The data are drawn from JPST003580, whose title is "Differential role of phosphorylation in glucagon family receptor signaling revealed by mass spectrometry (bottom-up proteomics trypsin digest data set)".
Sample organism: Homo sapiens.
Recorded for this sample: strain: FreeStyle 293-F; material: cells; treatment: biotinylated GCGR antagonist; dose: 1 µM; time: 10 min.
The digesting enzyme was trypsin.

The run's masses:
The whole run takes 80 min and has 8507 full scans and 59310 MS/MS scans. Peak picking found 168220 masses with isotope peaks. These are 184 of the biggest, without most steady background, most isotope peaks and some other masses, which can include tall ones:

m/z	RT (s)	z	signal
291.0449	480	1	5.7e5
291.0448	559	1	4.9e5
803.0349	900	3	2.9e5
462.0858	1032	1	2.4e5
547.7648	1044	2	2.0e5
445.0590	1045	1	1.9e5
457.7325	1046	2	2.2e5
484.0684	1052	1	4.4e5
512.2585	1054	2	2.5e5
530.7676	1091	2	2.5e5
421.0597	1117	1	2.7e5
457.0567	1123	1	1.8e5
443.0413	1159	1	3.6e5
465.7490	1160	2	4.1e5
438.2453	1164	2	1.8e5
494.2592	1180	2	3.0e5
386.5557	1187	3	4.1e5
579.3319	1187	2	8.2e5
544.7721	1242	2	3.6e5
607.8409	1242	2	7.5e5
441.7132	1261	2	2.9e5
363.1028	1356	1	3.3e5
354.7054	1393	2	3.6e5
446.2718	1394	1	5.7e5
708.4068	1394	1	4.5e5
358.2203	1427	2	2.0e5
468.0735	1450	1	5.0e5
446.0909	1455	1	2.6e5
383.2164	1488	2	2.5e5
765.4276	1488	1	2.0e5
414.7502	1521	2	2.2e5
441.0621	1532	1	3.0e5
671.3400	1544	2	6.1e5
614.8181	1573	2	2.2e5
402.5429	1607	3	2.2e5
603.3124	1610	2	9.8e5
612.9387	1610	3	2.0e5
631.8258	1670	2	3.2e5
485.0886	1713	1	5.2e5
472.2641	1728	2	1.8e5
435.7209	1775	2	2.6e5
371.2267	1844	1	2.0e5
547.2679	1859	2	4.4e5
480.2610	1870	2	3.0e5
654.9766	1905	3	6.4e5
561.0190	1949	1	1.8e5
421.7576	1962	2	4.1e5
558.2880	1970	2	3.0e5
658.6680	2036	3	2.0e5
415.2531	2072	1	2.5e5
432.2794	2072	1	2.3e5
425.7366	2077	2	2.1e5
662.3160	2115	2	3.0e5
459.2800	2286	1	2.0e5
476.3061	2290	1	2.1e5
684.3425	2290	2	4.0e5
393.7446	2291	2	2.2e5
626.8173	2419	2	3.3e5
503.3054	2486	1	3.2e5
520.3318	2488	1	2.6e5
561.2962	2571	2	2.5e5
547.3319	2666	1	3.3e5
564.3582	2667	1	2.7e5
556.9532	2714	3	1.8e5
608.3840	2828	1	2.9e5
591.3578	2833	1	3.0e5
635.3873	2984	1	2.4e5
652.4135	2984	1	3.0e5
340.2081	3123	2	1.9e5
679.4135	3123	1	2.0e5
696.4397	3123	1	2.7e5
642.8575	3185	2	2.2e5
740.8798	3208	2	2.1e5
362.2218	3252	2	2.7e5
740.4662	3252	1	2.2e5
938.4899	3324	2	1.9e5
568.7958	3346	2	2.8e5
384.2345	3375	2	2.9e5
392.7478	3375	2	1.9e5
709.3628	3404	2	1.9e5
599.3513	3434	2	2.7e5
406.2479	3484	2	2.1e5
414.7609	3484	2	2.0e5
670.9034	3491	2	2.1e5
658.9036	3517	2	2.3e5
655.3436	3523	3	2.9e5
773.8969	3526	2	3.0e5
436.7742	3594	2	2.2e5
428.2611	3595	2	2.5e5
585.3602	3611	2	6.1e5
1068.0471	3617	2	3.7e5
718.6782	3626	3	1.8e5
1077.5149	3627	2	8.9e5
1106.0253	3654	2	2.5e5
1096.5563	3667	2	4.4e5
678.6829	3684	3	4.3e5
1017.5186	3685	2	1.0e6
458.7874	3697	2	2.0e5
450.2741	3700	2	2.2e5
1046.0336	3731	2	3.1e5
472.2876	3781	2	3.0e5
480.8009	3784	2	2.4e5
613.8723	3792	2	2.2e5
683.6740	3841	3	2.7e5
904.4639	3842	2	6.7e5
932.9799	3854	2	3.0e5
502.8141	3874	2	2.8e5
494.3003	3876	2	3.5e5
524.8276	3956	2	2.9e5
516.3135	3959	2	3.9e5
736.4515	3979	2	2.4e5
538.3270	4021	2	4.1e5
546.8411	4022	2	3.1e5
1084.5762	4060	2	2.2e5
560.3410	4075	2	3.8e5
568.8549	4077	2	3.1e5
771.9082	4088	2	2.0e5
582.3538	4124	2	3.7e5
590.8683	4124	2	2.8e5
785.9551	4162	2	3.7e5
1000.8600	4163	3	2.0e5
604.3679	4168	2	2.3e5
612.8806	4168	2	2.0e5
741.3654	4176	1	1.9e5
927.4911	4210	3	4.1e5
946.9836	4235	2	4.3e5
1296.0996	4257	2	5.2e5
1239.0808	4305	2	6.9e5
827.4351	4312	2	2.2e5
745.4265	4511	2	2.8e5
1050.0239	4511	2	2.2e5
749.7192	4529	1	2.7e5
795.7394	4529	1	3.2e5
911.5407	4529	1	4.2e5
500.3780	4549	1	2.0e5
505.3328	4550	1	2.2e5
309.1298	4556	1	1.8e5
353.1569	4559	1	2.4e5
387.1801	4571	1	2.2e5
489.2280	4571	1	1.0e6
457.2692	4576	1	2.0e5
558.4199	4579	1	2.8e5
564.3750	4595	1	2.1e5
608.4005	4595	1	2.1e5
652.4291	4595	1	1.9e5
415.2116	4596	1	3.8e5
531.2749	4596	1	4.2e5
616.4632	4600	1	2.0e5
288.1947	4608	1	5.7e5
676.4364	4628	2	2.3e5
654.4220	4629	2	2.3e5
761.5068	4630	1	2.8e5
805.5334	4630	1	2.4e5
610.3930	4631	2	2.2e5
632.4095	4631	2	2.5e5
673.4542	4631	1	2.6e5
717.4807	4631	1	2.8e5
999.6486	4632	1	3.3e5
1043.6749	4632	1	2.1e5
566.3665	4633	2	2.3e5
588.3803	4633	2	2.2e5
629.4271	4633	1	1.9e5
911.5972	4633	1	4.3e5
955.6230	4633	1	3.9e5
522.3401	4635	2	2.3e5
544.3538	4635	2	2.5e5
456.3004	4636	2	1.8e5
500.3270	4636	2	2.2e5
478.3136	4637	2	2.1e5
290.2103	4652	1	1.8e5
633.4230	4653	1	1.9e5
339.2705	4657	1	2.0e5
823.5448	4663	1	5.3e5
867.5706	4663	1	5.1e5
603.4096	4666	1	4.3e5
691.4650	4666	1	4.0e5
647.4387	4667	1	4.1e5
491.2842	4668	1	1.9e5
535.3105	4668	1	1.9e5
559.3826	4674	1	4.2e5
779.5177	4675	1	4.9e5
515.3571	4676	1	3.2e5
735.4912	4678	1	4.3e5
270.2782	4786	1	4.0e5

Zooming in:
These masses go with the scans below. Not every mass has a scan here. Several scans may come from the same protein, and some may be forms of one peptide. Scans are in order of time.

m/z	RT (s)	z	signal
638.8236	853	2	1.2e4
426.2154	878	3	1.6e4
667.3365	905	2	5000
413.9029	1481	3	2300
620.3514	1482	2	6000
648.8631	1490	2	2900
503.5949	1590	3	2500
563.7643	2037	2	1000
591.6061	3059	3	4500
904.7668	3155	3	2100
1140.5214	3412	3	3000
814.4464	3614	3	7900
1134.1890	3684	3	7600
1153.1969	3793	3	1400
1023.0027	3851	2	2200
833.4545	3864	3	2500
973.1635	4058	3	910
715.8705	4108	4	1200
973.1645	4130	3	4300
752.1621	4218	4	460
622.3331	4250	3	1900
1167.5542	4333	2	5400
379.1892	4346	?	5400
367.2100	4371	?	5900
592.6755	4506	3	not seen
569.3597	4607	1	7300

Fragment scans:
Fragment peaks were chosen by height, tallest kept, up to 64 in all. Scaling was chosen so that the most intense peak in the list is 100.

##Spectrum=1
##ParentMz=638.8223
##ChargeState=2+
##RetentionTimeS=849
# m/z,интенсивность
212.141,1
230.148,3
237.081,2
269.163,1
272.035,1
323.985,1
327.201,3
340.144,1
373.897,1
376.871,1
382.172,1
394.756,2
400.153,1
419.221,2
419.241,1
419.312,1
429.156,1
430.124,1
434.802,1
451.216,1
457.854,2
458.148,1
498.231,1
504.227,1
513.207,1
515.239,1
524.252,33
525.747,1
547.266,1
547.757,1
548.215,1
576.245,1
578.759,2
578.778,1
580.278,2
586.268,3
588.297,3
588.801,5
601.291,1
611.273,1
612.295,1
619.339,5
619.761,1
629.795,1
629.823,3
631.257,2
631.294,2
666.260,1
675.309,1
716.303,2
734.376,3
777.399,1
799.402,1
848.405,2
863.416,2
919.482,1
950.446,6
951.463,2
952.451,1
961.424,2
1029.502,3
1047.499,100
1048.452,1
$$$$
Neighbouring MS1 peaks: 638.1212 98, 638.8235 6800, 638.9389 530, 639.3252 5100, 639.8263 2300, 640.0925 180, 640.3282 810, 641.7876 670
Assignment: TKPSEDSLSGQK (secure)
Source protein: RNA-binding protein FXR2 (FXR2, P51116)
Ion assignments: 212.141 b2-H2O | 230.148 b2 | 327.201 b3 | 419.221 y4 | 515.239 y10-H2O++ | 524.252 y10++ | 588.297 y11++ | 619.339 y6 | 629.823 p-H2O++ | 734.376 y7 | 863.416 y8 | 950.446 y9 | 1029.502 y10-H2O | 1047.499 y10

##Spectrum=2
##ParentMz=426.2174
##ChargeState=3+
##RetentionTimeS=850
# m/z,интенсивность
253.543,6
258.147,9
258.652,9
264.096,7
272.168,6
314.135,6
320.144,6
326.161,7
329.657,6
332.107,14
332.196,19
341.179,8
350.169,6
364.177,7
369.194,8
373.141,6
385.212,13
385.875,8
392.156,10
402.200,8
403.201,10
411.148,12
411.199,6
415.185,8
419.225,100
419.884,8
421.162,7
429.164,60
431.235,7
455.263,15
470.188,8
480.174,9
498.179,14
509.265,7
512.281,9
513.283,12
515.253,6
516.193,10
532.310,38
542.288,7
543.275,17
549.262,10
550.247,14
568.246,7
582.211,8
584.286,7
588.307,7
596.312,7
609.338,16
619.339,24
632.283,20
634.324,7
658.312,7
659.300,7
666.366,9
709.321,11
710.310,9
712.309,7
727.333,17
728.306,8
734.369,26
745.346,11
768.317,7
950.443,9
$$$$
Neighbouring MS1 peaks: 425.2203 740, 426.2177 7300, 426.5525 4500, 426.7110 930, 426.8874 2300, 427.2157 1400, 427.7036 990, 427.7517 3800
Same neutral mass as scan 1, at another charge and at about the same time. Shared peaks include that scan's y4, y6, y7, y9 and y11++.
Assignment: TKPSEDSLSGQK (secure)
Source protein: RNA-binding protein FXR2 (FXR2, P51116)
Ion assignments: 258.147 y2-NH3 | 314.135 int PSE | 329.657 b6++ | 332.107 int SED | 332.196 y3 | 402.200 y4-NH3 | 419.225 y4 | 429.164 int PSED | 515.253 y10-H2O++ | 516.193 int PSEDS | 532.310 y5 | 543.275 b5 | 588.307 y11++ | 619.339 y6 | 658.312 b6 | 727.333 b7-H2O | 728.306 b7-NH3 | 734.369 y7 | 745.346 b7 | 950.443 y9

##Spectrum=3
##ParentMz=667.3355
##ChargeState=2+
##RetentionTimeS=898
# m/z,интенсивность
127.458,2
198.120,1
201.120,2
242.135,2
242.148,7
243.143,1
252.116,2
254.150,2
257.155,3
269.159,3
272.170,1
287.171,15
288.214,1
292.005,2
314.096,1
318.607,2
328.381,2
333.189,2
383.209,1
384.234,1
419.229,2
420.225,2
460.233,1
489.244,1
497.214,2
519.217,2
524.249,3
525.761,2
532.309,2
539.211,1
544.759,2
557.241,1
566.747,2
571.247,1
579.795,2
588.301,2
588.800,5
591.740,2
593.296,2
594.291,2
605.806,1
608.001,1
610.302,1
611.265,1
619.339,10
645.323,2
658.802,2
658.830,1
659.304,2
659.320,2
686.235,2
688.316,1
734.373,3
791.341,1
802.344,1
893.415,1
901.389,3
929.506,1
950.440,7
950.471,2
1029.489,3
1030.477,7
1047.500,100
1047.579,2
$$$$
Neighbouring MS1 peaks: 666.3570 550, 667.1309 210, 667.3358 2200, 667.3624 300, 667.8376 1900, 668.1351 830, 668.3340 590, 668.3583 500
Compared with scan 2, this peptide measures about 57.03 Da heavier. The peaks in common include that scan's y4, y5, y6, y7, y9 and y11++.
Assignment: (cam)-TKPSEDSLSGQK (favoured)
Source protein: RNA-binding protein FXR2 (FXR2, P51116), if the peptide is right
Ion assignments: 269.159 b2-H2O | 287.171 b2 | 419.229 y4 | 524.249 y10++ | 532.309 y5 | 579.795 y11-NH3++ | 588.301 y11++ | 594.291 b11++ | 619.339 y6 | 658.830 p-NH3++ | 734.373 y7 | 802.344 b7 | 950.440 y9 | 1029.489 y10-H2O | 1030.477 y10-NH3 | 1047.500 y10

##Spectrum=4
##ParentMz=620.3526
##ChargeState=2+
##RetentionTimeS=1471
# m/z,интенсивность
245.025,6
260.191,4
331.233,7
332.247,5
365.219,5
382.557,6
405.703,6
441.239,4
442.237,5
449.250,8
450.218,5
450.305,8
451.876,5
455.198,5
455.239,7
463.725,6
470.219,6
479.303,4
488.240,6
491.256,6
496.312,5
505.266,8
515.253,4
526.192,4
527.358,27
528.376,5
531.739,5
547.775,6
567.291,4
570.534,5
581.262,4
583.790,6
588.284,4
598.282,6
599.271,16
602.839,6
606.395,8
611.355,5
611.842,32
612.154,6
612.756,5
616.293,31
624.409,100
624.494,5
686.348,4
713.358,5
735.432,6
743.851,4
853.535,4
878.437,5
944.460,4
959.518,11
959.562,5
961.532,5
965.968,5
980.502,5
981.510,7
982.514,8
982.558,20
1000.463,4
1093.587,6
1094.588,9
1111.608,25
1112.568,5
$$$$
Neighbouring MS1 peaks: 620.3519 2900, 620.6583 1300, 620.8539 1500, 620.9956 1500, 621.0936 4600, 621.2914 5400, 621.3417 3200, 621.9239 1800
Assignment: KEETQPPVALK (secure)
Source protein: SERPINE1 mRNA-binding protein 1 (SERBP1, Q8NC51)
Ion assignments: 331.233 y3 | 365.219 int PPVA | 405.703 b7++ | 455.239 b8++ | 470.219 b4-H2O | 488.240 b4 | 527.358 y5 | 598.282 b5-H2O | 599.271 b5-NH3 | 611.355 p-H2O++ | 611.842 p-NH3++ | 616.293 b5 | 624.409 y6 | 713.358 b6 | 735.432 y7-NH3 | 980.502 b9 | 982.558 y9 | 1093.587 b10 | 1094.588 y10-NH3 | 1111.608 y10

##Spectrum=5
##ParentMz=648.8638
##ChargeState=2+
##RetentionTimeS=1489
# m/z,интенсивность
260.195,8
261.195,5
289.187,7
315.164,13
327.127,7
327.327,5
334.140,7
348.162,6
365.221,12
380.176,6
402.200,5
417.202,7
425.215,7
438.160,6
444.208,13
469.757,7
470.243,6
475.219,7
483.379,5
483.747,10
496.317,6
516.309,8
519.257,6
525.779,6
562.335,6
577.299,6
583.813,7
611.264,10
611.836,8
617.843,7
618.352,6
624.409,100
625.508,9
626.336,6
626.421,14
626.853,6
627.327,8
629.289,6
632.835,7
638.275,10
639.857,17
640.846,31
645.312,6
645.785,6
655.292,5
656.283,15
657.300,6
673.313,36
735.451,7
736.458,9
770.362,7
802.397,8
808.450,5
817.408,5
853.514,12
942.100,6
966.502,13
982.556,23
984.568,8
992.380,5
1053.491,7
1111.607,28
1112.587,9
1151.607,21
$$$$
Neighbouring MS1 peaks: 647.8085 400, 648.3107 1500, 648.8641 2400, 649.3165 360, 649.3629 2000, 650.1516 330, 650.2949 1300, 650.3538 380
Compared with scan 4, this peptide measures about 57.02 Da heavier. The peaks in common include that scan's y6, y9 and y10. Shifted by that mass, divided by the ion's charge: scan 4's b5 to 673.313, b8++ to 483.747.
Assignment: (cam)-KEETQPPVALK (favoured); K(cam)EETQPPVALK (outside chance)
Positional isomers that this scan does not fully resolve.
Source protein: SERPINE1 mRNA-binding protein 1 (SERBP1, Q8NC51)
Ion assignments for the leading candidate: 260.195 y2 | 315.164 b2 | 365.221 int PPVA | 425.215 b7-H2O++ | 444.208 b3 | 483.747 b8++ | 519.257 b9++ | 624.409 y6 | 639.857 p-H2O++ | 655.292 b5-H2O | 656.283 b5-NH3 | 673.313 b5 | 735.451 y7-NH3 | 770.362 b6 | 853.514 y8 | 966.502 b8 | 982.556 y9 | 1111.607 y10

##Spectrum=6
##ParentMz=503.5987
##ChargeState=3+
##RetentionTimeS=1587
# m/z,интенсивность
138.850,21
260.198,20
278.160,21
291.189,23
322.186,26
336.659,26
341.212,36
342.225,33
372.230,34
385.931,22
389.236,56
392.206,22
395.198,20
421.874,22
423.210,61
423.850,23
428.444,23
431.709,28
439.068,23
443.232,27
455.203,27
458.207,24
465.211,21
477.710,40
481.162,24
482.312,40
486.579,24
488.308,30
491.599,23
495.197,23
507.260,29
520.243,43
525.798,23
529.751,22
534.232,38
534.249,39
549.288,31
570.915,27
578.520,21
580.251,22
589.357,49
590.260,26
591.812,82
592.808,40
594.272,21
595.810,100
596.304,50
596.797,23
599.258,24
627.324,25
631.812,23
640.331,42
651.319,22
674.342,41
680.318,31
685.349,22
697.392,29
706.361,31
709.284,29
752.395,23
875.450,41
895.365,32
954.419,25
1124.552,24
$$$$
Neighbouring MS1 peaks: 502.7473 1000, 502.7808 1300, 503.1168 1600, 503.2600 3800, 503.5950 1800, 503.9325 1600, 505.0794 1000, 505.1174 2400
Assignment: AASPHAVDGNTVELK (secure)
Source protein: Heterogeneous nuclear ribonucleoprotein A0 (HNRNPA0, Q13151)
Ion assignments: 260.198 y2 | 389.236 y3 | 488.308 y4 | 589.357 y5 | 591.812 y11++ | 640.331 y12++ | 875.450 y8

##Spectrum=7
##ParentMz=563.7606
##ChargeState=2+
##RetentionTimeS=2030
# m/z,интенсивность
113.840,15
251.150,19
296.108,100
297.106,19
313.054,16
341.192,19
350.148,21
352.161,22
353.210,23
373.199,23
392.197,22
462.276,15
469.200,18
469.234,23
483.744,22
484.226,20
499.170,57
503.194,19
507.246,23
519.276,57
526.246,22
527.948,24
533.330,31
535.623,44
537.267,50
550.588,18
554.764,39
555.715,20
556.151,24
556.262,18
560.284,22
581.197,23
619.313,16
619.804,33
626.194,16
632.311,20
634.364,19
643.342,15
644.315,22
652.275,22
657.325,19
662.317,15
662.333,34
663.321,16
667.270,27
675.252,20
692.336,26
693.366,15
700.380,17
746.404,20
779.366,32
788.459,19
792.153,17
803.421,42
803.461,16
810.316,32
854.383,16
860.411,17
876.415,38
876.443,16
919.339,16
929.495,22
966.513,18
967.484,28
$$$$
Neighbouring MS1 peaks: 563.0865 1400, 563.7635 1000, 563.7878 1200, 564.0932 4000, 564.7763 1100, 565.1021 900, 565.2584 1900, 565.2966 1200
Assignment: C(cam)YGNISDLGK (uncertain)
Source protein: 2-oxoisovalerate dehydrogenase subunit alpha, mitochondrial (BCKDHA, P12694), if the peptide is right
Ion assignments: 296.108 a2 | 483.744 y9++ | 519.276 y5 | 554.764 p-H2O++ | 746.404 y7 | 803.421 y8 | 810.316 b7

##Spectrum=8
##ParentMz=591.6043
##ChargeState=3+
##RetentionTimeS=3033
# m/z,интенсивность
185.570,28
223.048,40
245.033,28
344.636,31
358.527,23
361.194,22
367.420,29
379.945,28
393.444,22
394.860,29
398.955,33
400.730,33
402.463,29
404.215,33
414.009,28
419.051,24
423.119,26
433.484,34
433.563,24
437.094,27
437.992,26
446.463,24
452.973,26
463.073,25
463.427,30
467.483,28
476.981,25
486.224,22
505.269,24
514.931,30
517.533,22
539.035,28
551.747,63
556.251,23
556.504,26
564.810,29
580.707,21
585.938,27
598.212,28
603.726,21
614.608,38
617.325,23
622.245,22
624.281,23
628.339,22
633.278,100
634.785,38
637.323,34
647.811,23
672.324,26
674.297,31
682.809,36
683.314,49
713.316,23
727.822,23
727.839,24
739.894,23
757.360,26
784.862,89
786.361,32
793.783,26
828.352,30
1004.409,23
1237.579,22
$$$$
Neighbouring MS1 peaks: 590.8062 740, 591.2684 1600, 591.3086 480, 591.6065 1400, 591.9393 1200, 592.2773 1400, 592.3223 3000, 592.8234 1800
Assignment: GFGFVYFQNH(cam)DAADK (outside chance); GFGFVYFQNHD(cam)AADK (outside chance)
Positional isomers that this scan does not fully resolve.
Source protein: Heterogeneous nuclear ribonucleoprotein A0 (HNRNPA0, Q13151), if the peptide is right
Ion assignments for the leading candidate: 404.215 y4 | 551.747 y9++ | 585.938 p-NH3+++ | 624.281 y10-H2O++ | 633.278 y10++ | 674.297 y11-NH3++ | 682.809 y11++ | 683.314 y11++ iso1 | 713.316 y6 | 784.862 y13++

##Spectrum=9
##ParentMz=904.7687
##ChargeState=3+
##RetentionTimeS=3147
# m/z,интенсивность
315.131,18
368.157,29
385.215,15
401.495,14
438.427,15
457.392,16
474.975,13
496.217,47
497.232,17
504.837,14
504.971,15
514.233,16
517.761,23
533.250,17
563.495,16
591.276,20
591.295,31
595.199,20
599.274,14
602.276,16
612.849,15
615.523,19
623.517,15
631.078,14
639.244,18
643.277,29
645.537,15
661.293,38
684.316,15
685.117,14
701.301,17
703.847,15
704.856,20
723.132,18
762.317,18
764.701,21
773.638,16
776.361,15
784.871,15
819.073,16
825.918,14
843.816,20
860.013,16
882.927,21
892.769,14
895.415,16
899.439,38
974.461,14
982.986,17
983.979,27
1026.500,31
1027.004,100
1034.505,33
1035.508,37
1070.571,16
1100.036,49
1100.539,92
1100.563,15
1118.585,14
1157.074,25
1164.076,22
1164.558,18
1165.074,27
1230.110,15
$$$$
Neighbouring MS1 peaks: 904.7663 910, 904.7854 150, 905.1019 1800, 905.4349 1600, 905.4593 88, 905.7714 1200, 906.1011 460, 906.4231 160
Assignment: Q(deam)QQQFSSLDDKPQFPGASAEFIDK (favoured); QQQQ(deam)FSSLDDKPQFPGASAEFIDK (outside chance)
Positional isomers that this scan does not fully resolve.
Source protein: 2-oxoisovalerate dehydrogenase subunit alpha, mitochondrial (BCKDHA, P12694), if the peptide is right
Ion assignments for the leading candidate: 368.157 b3-H2O | 496.217 b4-H2O | 517.761 y10++ | 591.295 y11++ | 643.277 b5-H2O | 661.293 b5 | 703.847 y13++ | 882.927 y16++ | 974.461 y18-NH3++ | 982.986 y18++ | 1026.500 y19++ | 1034.505 y10 | 1035.508 y10 iso1 | 1100.036 y20++ | 1100.539 y20++ iso1 | 1164.076 y21++ | 1164.558 y11-NH3

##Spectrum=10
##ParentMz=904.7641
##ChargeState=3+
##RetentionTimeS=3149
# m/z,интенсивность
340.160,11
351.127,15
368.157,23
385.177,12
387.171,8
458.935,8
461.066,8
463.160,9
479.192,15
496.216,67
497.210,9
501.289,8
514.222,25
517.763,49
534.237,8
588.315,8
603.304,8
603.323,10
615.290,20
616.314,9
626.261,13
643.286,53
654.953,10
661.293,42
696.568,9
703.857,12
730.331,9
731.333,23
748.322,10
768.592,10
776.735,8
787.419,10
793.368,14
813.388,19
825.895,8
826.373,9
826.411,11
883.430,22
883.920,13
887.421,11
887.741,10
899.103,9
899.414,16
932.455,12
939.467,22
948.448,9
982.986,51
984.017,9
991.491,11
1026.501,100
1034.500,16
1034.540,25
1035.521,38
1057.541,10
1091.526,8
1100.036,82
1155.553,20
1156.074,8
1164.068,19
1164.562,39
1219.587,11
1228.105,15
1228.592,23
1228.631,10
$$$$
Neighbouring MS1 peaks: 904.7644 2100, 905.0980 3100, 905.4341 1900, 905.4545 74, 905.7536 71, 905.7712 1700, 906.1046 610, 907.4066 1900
Assignment: Q(deam)QQQFSSLDDKPQFPGASAEFIDK (favoured); QQQQ(deam)FSSLDDKPQFPGASAEFIDK (outside chance); QQQ(deam)QFSSLDDKPQFPGASAEFIDK (outside chance)
Positional isomers that this scan does not fully resolve.
Source protein: 2-oxoisovalerate dehydrogenase subunit alpha, mitochondrial (BCKDHA, P12694)
Ion assignments for the leading candidate: 368.157 b3-H2O | 496.216 b4-H2O | 514.222 b4 | 517.763 y10++ | 643.286 b5-H2O | 661.293 b5 | 703.857 y13++ | 748.322 b6 | 899.103 p-NH3+++ | 939.467 y17++ | 948.448 b8 | 982.986 y18++ | 1026.501 y19++ | 1034.500 y10 | 1091.526 y20-NH3++ | 1100.036 y20++ | 1155.553 y21-NH3++ | 1164.068 y21++ | 1164.562 y11-NH3 | 1219.587 y22-NH3++ | 1228.105 y22++

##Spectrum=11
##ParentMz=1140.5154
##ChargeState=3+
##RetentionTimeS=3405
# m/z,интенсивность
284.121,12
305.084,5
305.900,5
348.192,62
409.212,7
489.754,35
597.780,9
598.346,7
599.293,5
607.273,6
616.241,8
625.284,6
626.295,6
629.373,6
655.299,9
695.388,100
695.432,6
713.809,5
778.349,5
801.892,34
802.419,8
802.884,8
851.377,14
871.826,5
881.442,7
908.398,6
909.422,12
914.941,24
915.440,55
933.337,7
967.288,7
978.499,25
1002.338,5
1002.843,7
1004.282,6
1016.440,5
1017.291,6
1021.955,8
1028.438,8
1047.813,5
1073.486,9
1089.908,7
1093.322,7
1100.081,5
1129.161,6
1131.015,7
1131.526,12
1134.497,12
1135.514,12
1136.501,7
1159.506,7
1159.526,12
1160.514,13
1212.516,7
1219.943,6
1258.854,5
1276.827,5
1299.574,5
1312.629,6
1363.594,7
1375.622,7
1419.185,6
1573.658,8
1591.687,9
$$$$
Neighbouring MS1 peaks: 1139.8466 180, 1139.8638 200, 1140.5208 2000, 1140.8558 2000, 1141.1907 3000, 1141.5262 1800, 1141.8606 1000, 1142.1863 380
Assignment: no confident match

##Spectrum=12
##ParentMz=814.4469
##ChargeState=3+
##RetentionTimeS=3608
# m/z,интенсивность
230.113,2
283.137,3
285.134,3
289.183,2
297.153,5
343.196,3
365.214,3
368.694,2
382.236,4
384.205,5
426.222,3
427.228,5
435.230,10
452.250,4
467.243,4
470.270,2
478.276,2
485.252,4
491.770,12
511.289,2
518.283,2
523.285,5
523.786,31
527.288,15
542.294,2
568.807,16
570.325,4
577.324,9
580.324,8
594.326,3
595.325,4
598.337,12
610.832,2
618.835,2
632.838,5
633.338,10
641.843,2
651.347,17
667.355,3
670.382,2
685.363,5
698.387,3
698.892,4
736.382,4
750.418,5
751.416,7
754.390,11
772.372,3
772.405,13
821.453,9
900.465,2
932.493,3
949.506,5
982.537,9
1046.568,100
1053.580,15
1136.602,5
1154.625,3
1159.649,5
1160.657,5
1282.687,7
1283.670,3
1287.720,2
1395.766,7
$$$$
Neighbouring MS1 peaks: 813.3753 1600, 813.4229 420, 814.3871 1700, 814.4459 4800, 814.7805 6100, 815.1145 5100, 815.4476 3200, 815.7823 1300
Assignment: HFVTISSPLATQIPQAVGAAYAAK (secure)
Source protein: 2-oxoisovalerate dehydrogenase subunit alpha, mitochondrial (BCKDHA, P12694)
Ion assignments: 230.113 int TQ | 285.134 b2 | 289.183 y3 | 343.196 int TQI | 384.205 b3 | 426.222 b8-H2O++ | 435.230 b8++ | 452.250 y4 | 467.243 b4-H2O | 485.252 b4 | 491.770 b9++ | 511.289 int PLATQ | 518.283 b10-H2O++ | 523.285 y5 | 523.786 y11++ | 527.288 b10++ | 568.807 b11-H2O++ | 580.324 y12++ | 594.326 y6 | 598.337 b5 | 632.838 b12-H2O++ | 633.338 b12-NH3++ | 641.843 b12++ | 651.347 y7 | 667.355 b6-H2O | 685.363 b6 | 698.387 b13++ | 698.892 b13++ iso1 | 750.418 y8 | 754.390 b7-H2O | 772.405 b7 | 821.453 y9 | 932.493 y10-NH3 | 949.506 y10 | 982.537 b9 | 1046.568 y11 | 1053.580 b10 | 1136.602 b11-H2O | 1154.625 b11 | 1159.649 y12 | 1160.657 y12 iso1 | 1282.687 b12 | 1287.720 y13 | 1395.766 b13

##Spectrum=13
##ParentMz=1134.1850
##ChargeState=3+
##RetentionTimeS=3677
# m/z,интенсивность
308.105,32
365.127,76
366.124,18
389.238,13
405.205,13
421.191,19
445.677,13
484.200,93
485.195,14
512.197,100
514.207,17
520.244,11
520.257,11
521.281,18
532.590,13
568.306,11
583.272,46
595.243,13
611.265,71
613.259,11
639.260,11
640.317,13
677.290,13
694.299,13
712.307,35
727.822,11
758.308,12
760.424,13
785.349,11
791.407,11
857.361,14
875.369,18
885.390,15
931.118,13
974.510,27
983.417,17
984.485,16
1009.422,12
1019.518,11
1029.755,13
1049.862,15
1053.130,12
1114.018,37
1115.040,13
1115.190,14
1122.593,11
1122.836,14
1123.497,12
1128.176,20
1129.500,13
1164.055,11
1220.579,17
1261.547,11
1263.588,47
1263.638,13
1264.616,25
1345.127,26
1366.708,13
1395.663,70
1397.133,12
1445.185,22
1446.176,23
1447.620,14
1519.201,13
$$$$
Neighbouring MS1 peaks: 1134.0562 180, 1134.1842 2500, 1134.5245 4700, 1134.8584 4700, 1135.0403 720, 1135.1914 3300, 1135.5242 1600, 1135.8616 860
Assignment: C(cam)FGFVTYSNVEEADAAMAASPHAVDGNTVELK (probable)
Source protein: Heterogeneous nuclear ribonucleoprotein A0 (HNRNPA0, Q13151)
Ion assignments: 308.105 b2 | 365.127 b3 | 389.238 y3 | 484.200 a4 | 512.197 b4 | 583.272 a5 | 611.265 b5 | 694.299 b6-H2O | 712.307 b6 | 760.424 y7 | 857.361 b7-H2O | 875.369 b7 | 974.510 y9 | 984.485 y20++ | 1128.176 p-H2O+++ | 1263.588 y25++ | 1345.127 y26++ | 1366.708 y13 | 1395.663 y27++ | 1445.185 y28++

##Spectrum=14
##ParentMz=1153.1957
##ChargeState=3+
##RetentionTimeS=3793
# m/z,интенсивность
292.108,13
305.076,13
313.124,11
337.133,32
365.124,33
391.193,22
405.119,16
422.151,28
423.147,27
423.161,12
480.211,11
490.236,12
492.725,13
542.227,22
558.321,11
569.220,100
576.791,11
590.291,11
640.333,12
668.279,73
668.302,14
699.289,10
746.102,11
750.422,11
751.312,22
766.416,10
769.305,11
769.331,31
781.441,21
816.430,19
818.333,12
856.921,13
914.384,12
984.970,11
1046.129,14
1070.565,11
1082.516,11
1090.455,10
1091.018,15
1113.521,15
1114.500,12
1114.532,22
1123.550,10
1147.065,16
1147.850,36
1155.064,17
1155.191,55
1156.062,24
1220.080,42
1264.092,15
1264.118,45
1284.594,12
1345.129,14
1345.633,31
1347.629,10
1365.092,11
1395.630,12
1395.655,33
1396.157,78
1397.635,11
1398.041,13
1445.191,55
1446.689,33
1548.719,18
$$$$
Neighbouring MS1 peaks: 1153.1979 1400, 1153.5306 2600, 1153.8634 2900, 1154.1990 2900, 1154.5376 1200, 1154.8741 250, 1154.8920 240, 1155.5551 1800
Assignment: (cam)-C(cam)FGFVTYSNVEEADAAMAASPHAVDGNTVELK (uncertain)
Source protein: Heterogeneous nuclear ribonucleoprotein A0 (HNRNPA0, Q13151), if the peptide is right
Ion assignments: 337.133 a2 | 365.124 b2 | 422.151 b3 | 569.220 b4 | 640.333 y12++ | 668.279 b5 | 751.312 b6-H2O | 769.331 b6 | 914.384 b7-H2O | 1113.521 y22++ | 1220.080 y24++ | 1345.129 y26++ | 1345.633 y26++ iso1 | 1395.655 y27++ | 1396.157 y27++ iso1 | 1445.191 y28++

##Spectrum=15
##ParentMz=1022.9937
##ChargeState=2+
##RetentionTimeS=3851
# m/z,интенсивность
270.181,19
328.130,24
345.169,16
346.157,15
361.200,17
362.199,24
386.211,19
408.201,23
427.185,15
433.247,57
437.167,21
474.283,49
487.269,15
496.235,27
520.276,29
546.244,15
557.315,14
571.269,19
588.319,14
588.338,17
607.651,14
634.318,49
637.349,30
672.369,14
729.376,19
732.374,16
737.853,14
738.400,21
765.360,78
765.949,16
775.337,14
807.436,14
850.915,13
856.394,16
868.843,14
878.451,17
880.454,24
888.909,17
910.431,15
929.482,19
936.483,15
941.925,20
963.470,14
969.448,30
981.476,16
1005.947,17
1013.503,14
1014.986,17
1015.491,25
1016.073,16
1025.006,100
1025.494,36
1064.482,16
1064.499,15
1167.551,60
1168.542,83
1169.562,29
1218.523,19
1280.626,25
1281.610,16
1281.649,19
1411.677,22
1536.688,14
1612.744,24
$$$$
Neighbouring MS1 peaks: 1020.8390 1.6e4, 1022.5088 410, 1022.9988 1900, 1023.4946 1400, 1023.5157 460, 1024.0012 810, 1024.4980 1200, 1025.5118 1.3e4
Assignment: (cam)-VLYSNMLGEENTYLWR (favoured)
Source protein: Isoform B of Solute carrier family 25 member 3 (SLC25A3, Q00325-2) (or a close relative), if the peptide is right
Ion assignments: 270.181 b2 | 361.200 y2 | 433.247 b3 | 474.283 y3 | 520.276 b4 | 634.318 b5 | 637.349 y4 | 738.400 y5 | 765.360 b6 | 878.451 b7 | 963.470 y7-H2O | 981.476 y7 | 1064.499 b9 | 1167.551 y9 | 1280.626 y10 | 1411.677 y11 | 1612.744 y13

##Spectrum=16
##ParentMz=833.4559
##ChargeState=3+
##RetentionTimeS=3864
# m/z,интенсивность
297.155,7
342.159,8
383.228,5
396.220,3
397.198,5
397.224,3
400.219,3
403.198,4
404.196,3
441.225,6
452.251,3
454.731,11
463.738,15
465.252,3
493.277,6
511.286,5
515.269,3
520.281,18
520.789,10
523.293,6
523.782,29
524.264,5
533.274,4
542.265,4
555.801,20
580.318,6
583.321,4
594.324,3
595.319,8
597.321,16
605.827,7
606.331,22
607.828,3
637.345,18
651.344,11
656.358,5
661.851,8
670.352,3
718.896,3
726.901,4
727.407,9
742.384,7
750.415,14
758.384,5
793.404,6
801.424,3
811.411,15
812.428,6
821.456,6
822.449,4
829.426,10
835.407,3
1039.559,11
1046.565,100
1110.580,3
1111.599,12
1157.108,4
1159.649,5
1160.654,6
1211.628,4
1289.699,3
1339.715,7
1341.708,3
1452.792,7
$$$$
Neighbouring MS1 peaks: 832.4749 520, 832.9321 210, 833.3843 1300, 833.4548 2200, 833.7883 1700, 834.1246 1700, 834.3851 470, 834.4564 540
Relative to scan 12, this peptide measures about 57.03 Da heavier. The peaks in common include that scan's y6, y7, y8, y9, y11, y11++, y12 and y12++. Shifted by that mass: scan 12's b2 to 342.159, b3 to 441.225, b4 to 542.265, b6 to 742.384, b7 to 829.426.
Assignment: (cam)-HFVTISSPLATQIPQAVGAAYAAK (uncertain); H(cam)FVTISSPLATQIPQAVGAAYAAK (outside chance)
Positional isomers that this scan does not fully resolve.
Source protein: 2-oxoisovalerate dehydrogenase subunit alpha, mitochondrial (BCKDHA, P12694), if the peptide is right
Ion assignments for the leading candidate: 297.155 int PQA | 342.159 b2 | 383.228 int PLAT | 441.225 b3 | 452.251 y4 | 454.731 b8-H2O++ | 463.738 b8++ | 511.286 b9-H2O++ | 515.269 y11-NH3++ | 520.281 b9++ | 523.293 y5 | 523.782 y11++ | 524.264 b4-H2O | 542.265 b4 | 555.801 b10++ | 580.318 y12++ | 594.324 y6 | 597.321 b11-H2O++ | 606.331 b11++ | 637.345 b5-H2O | 651.344 y7 | 661.851 b12-NH3++ | 670.352 b12++ | 726.901 b13++ | 742.384 b6 | 750.415 y8 | 801.424 a7 | 811.411 b7-H2O | 821.456 y9 | 829.426 b7 | 1039.559 b9 | 1046.565 y11 | 1110.580 b10 | 1159.649 y12 | 1160.654 y12 iso1 | 1211.628 b11 | 1339.715 b12 | 1452.792 b13

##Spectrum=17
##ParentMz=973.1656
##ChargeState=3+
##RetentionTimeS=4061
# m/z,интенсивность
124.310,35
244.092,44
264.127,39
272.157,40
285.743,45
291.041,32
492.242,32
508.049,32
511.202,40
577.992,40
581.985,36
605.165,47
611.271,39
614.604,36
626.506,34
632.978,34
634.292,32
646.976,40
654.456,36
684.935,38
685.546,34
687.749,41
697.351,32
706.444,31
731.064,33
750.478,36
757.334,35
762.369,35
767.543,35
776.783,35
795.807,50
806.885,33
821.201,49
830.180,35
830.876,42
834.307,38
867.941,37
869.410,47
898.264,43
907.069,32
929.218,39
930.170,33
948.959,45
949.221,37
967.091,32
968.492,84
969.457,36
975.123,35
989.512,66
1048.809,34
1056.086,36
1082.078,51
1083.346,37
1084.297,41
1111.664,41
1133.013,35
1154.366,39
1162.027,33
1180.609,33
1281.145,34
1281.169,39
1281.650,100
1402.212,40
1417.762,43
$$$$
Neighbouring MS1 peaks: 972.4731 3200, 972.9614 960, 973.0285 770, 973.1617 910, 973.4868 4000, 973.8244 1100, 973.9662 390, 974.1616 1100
Assignment: ENISNAQALLEYH(cam)LSYLQEVEQLR (outside chance); ENISNAQALLEYHLSYLQEVE(cam)QLR (outside chance); ENISNAQALLEYHLSYLQE(cam)VEQLR (outside chance)
Positional isomers that this scan does not fully resolve.
Source protein: RNA-binding protein FXR2 (FXR2, P51116), if the peptide is right
Ion assignments for the leading candidate: 244.092 b2 | 611.271 b6-H2O | 757.334 b7 | 867.941 y13++ | 1180.609 y19++ | 1281.145 y21++ | 1281.650 y21++ iso1

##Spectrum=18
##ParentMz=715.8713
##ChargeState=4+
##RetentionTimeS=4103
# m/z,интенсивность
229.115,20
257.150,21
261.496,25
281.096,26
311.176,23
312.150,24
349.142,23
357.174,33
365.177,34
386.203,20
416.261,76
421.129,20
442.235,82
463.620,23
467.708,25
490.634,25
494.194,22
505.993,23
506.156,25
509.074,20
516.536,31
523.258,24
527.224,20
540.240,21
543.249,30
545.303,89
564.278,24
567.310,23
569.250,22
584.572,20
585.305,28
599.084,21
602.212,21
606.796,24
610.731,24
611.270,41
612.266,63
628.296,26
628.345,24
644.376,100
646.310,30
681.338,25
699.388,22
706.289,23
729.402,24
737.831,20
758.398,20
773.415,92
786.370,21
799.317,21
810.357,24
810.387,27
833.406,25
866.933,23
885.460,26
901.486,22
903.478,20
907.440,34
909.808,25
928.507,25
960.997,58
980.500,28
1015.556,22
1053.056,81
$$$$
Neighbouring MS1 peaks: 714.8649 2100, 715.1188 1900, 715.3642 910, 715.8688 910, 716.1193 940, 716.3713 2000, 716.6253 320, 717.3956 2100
Assignment: ENISNAQALLEYHLSYLQEVEQLR (probable)
Source protein: RNA-binding protein FXR2 (FXR2, P51116)
Ion assignments: 357.174 b3 | 386.203 int ISNA | 416.261 y3 | 442.235 y7-H2O++ | 540.240 b5-H2O | 545.303 y4 | 611.270 b6-H2O | 612.266 b6-NH3 | 644.376 y5 | 773.415 y6 | 810.387 b8-H2O | 833.406 b15-H2O++ | 901.486 y7 | 980.500 b17++

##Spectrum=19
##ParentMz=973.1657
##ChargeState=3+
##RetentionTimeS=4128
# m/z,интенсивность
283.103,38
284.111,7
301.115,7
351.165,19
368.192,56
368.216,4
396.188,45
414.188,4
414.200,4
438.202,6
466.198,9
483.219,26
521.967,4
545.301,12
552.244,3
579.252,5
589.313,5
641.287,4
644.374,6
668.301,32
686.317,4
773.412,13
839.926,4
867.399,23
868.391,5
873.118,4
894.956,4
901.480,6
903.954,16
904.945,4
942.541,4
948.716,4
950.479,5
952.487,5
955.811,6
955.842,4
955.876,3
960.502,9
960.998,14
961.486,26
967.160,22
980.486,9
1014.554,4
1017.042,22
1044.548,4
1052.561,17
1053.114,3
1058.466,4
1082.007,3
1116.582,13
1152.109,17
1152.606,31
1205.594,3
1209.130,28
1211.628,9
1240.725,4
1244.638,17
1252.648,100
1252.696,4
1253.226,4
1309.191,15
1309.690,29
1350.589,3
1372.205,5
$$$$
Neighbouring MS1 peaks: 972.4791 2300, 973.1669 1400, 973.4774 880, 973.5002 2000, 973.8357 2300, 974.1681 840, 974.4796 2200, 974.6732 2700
Compared with scan 18, the neutral mass is about 57.02 Da heavier. Recurring here: scan 18's y4, y5, y6 and y7. Moved by the same mass: scan 18's b3 to 414.200.
Assignment: (cam)-ENISNAQALLEYHLSYLQEVEQLR (uncertain); E(cam)NISNAQALLEYHLSYLQEVEQLR (outside chance)
Positional isomers that this scan does not fully resolve.
Source protein: RNA-binding protein FXR2 (FXR2, P51116), if the peptide is right
Ion assignments for the leading candidate: 283.103 b2-H2O | 301.115 b2 | 396.188 b3-H2O | 414.200 b3 | 483.219 b4-H2O | 545.301 y4 | 589.313 y9++ | 644.374 y5 | 668.301 b6-H2O | 686.317 b6 | 773.412 y6 | 867.399 b8-H2O | 868.391 b8-NH3 | 894.956 y14-H2O++ | 901.480 y7 | 903.954 y14++ | 960.502 y15++ | 960.998 y15++ iso1 | 967.160 p-H2O+++ | 980.486 b9-H2O | 1014.554 y8 | 1017.042 y16++ | 1052.561 y17++ | 1116.582 y18++ | 1152.109 y19++ | 1152.606 y19++ iso1 | 1209.130 y20++ | 1252.648 y21++ | 1309.191 y22++ | 1309.690 y22++ iso1 | 1372.205 b23++

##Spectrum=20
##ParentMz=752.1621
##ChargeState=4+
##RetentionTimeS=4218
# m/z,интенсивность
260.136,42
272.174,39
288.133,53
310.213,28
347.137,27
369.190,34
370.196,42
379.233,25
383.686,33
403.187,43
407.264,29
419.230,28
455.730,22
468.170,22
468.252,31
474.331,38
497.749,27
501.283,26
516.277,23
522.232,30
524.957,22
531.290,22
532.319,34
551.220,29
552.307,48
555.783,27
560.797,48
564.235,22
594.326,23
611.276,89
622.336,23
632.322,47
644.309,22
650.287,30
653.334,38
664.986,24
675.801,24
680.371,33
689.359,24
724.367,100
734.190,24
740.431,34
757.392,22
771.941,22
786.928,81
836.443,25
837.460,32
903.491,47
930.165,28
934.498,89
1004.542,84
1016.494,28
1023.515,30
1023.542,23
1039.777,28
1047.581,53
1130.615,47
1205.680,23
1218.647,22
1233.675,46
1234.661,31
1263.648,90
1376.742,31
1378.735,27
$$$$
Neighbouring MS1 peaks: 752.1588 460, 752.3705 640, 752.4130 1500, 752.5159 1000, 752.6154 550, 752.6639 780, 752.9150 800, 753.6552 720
Assignment: VTWLAETTHALPIPVIC(cam)VTYEHLITK (probable)
Source protein: Bifunctional glutamate/proline--tRNA ligase (EPRS1, P07814)
Ion assignments: 310.213 int IPV | 369.190 b3-H2O | 407.264 int PIPV | 474.331 y4 | 524.957 y13+++ | 552.307 y9++ | 555.783 b10++ | 632.322 y10++ | 740.431 y6 | 786.928 y13++ | 903.491 y7 | 1004.542 y8 | 1263.648 y10 | 1376.742 y11

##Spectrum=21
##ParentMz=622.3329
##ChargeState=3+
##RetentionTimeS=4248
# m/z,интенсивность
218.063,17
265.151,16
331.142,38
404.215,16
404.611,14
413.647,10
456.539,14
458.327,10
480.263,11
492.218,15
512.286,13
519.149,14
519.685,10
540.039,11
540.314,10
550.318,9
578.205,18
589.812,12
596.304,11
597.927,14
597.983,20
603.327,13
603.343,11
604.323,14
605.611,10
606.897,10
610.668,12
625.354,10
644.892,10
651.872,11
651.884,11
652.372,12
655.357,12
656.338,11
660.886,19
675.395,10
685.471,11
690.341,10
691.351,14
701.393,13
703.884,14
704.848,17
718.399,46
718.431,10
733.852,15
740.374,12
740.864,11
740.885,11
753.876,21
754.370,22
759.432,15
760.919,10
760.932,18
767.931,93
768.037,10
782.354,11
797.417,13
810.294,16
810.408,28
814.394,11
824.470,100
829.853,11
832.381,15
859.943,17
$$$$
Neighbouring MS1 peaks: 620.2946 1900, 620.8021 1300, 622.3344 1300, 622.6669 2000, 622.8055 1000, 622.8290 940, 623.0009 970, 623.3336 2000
Assignment: no confident match

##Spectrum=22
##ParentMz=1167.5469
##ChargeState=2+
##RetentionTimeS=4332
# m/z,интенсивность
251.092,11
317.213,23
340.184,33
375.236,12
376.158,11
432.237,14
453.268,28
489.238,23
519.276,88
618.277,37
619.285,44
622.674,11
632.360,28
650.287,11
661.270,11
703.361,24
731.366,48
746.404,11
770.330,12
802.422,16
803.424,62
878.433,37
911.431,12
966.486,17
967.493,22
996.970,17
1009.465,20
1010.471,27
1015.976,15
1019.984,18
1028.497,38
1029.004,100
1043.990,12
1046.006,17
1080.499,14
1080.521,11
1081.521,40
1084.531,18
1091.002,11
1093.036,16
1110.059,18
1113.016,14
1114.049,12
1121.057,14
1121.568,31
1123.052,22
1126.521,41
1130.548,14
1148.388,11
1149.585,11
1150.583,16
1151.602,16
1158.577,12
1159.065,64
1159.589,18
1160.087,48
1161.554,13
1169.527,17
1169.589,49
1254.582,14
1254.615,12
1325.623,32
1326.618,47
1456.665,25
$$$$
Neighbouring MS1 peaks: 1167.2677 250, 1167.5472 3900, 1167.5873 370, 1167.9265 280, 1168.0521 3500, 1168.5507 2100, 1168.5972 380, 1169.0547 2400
Assignment: DYPLELFMAQC(cam)YGNISDLGK (secure)
Source protein: 2-oxoisovalerate dehydrogenase subunit alpha, mitochondrial (BCKDHA, P12694)
Ion assignments: 317.213 y3 | 340.184 int PLE | 376.158 b3 | 432.237 y4 | 453.268 int PLEL | 489.238 b4 | 519.276 y5 | 618.277 b5 | 619.285 y11-NH3++ | 632.360 y6 | 731.366 b6 | 746.404 y7 | 803.424 y8 | 878.433 b7 | 966.486 y9 | 1009.465 b8 | 1019.984 y18-NH3++ | 1028.497 y18++ | 1080.499 b9 | 1126.521 y10 | 1254.582 y11 | 1325.623 y12 | 1326.618 y12 iso1 | 1456.665 y13

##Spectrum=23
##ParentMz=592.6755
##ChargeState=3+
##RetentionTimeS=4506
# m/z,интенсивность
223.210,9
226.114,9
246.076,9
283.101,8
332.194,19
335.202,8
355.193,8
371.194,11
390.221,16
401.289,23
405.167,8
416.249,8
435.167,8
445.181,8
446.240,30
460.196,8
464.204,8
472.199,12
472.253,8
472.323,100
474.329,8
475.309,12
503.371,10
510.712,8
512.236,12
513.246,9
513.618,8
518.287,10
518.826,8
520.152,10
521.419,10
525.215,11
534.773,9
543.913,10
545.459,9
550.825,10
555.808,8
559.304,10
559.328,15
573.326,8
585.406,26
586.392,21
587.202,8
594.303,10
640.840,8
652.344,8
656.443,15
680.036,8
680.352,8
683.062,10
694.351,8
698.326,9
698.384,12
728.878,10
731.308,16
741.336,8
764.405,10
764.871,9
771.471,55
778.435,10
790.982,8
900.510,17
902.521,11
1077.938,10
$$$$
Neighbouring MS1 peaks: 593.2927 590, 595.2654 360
Assignment: AFILGFQVEDALALIR (probable)
Source protein: RNA-binding protein PNO1 (PNO1, Q9NRX1)
Ion assignments: 332.194 b3 | 371.194 int DALA | 401.289 y3 | 446.240 int LGFQ | 472.199 int QVED | 472.323 y4 | 555.808 y10-NH3++ | 585.406 y5 | 656.443 y6 | 771.471 y7 | 900.510 y8

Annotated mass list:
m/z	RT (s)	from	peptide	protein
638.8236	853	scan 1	TKPSEDSLSGQK	FXR2
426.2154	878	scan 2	TKPSEDSLSGQK	FXR2
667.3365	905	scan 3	(cam)-TKPSEDSLSGQK (uncertain)	FXR2, if the peptide is right
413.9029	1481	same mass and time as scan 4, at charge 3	KEETQPPVALK	SERBP1
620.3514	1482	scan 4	KEETQPPVALK	SERBP1
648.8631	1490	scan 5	(cam)-KEETQPPVALK (site uncertain)	SERBP1
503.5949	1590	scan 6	AASPHAVDGNTVELK	HNRNPA0
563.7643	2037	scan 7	C(cam)YGNISDLGK (uncertain)	BCKDHA, if the peptide is right
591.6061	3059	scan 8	GFGFVYFQNH(cam)DAADK (only a guess)	HNRNPA0, if the peptide is right
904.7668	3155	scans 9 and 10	Q(deam)QQQFSSLDDKPQFPGASAEFIDK (uncertain)	BCKDHA, if the peptide is right
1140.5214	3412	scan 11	not assigned	-
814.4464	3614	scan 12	HFVTISSPLATQIPQAVGAAYAAK	BCKDHA
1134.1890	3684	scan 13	C(cam)FGFVTYSNVEEADAAMAASPHAVDGNTVELK	HNRNPA0
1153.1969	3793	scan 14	(cam)-C(cam)FGFVTYSNVEEADAAMAASPHAVDGNTVELK (only a guess)	HNRNPA0, if the peptide is right
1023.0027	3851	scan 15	(cam)-VLYSNMLGEENTYLWR (uncertain)	SLC25A3 (or a close relative), if the peptide is right
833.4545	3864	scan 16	(cam)-HFVTISSPLATQIPQAVGAAYAAK (uncertain)	BCKDHA, if the peptide is right
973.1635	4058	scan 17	ENISNAQALLEYH(cam)LSYLQEVEQLR (only a guess)	FXR2, if the peptide is right
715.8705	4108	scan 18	ENISNAQALLEYHLSYLQEVEQLR	FXR2
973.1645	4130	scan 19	(cam)-ENISNAQALLEYHLSYLQEVEQLR (uncertain)	FXR2, if the peptide is right
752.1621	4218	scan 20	VTWLAETTHALPIPVIC(cam)VTYEHLITK	EPRS1
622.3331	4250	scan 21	not assigned	-
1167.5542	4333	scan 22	DYPLELFMAQC(cam)YGNISDLGK	BCKDHA
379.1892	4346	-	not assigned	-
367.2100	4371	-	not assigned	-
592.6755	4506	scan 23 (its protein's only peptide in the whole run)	AFILGFQVEDALALIR	PNO1 (rests on one peptide)
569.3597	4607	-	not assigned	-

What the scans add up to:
- Scans 1, 2 and 18: 2 peptides of RNA-binding protein FXR2 (FXR2, P51116). These scans cover residues 352-375 and 631-642 of its 673 residues. Scans 3, 17 and 19 may belong here too.
- Scans 6 and 13: 2 peptides of Heterogeneous nuclear ribonucleoprotein A0 (HNRNPA0, Q13151). These scans cover residues 49-80 of its 305 residues. Scans 8 and 14 may belong here too.
- Scans 10, 12 and 22: 3 peptides of 2-oxoisovalerate dehydrogenase subunit alpha, mitochondrial (BCKDHA, P12694). These scans cover residues 41-64, 168-187 and 201-224 of its 445 residues. Scans 7, 9 and 16 may belong here too.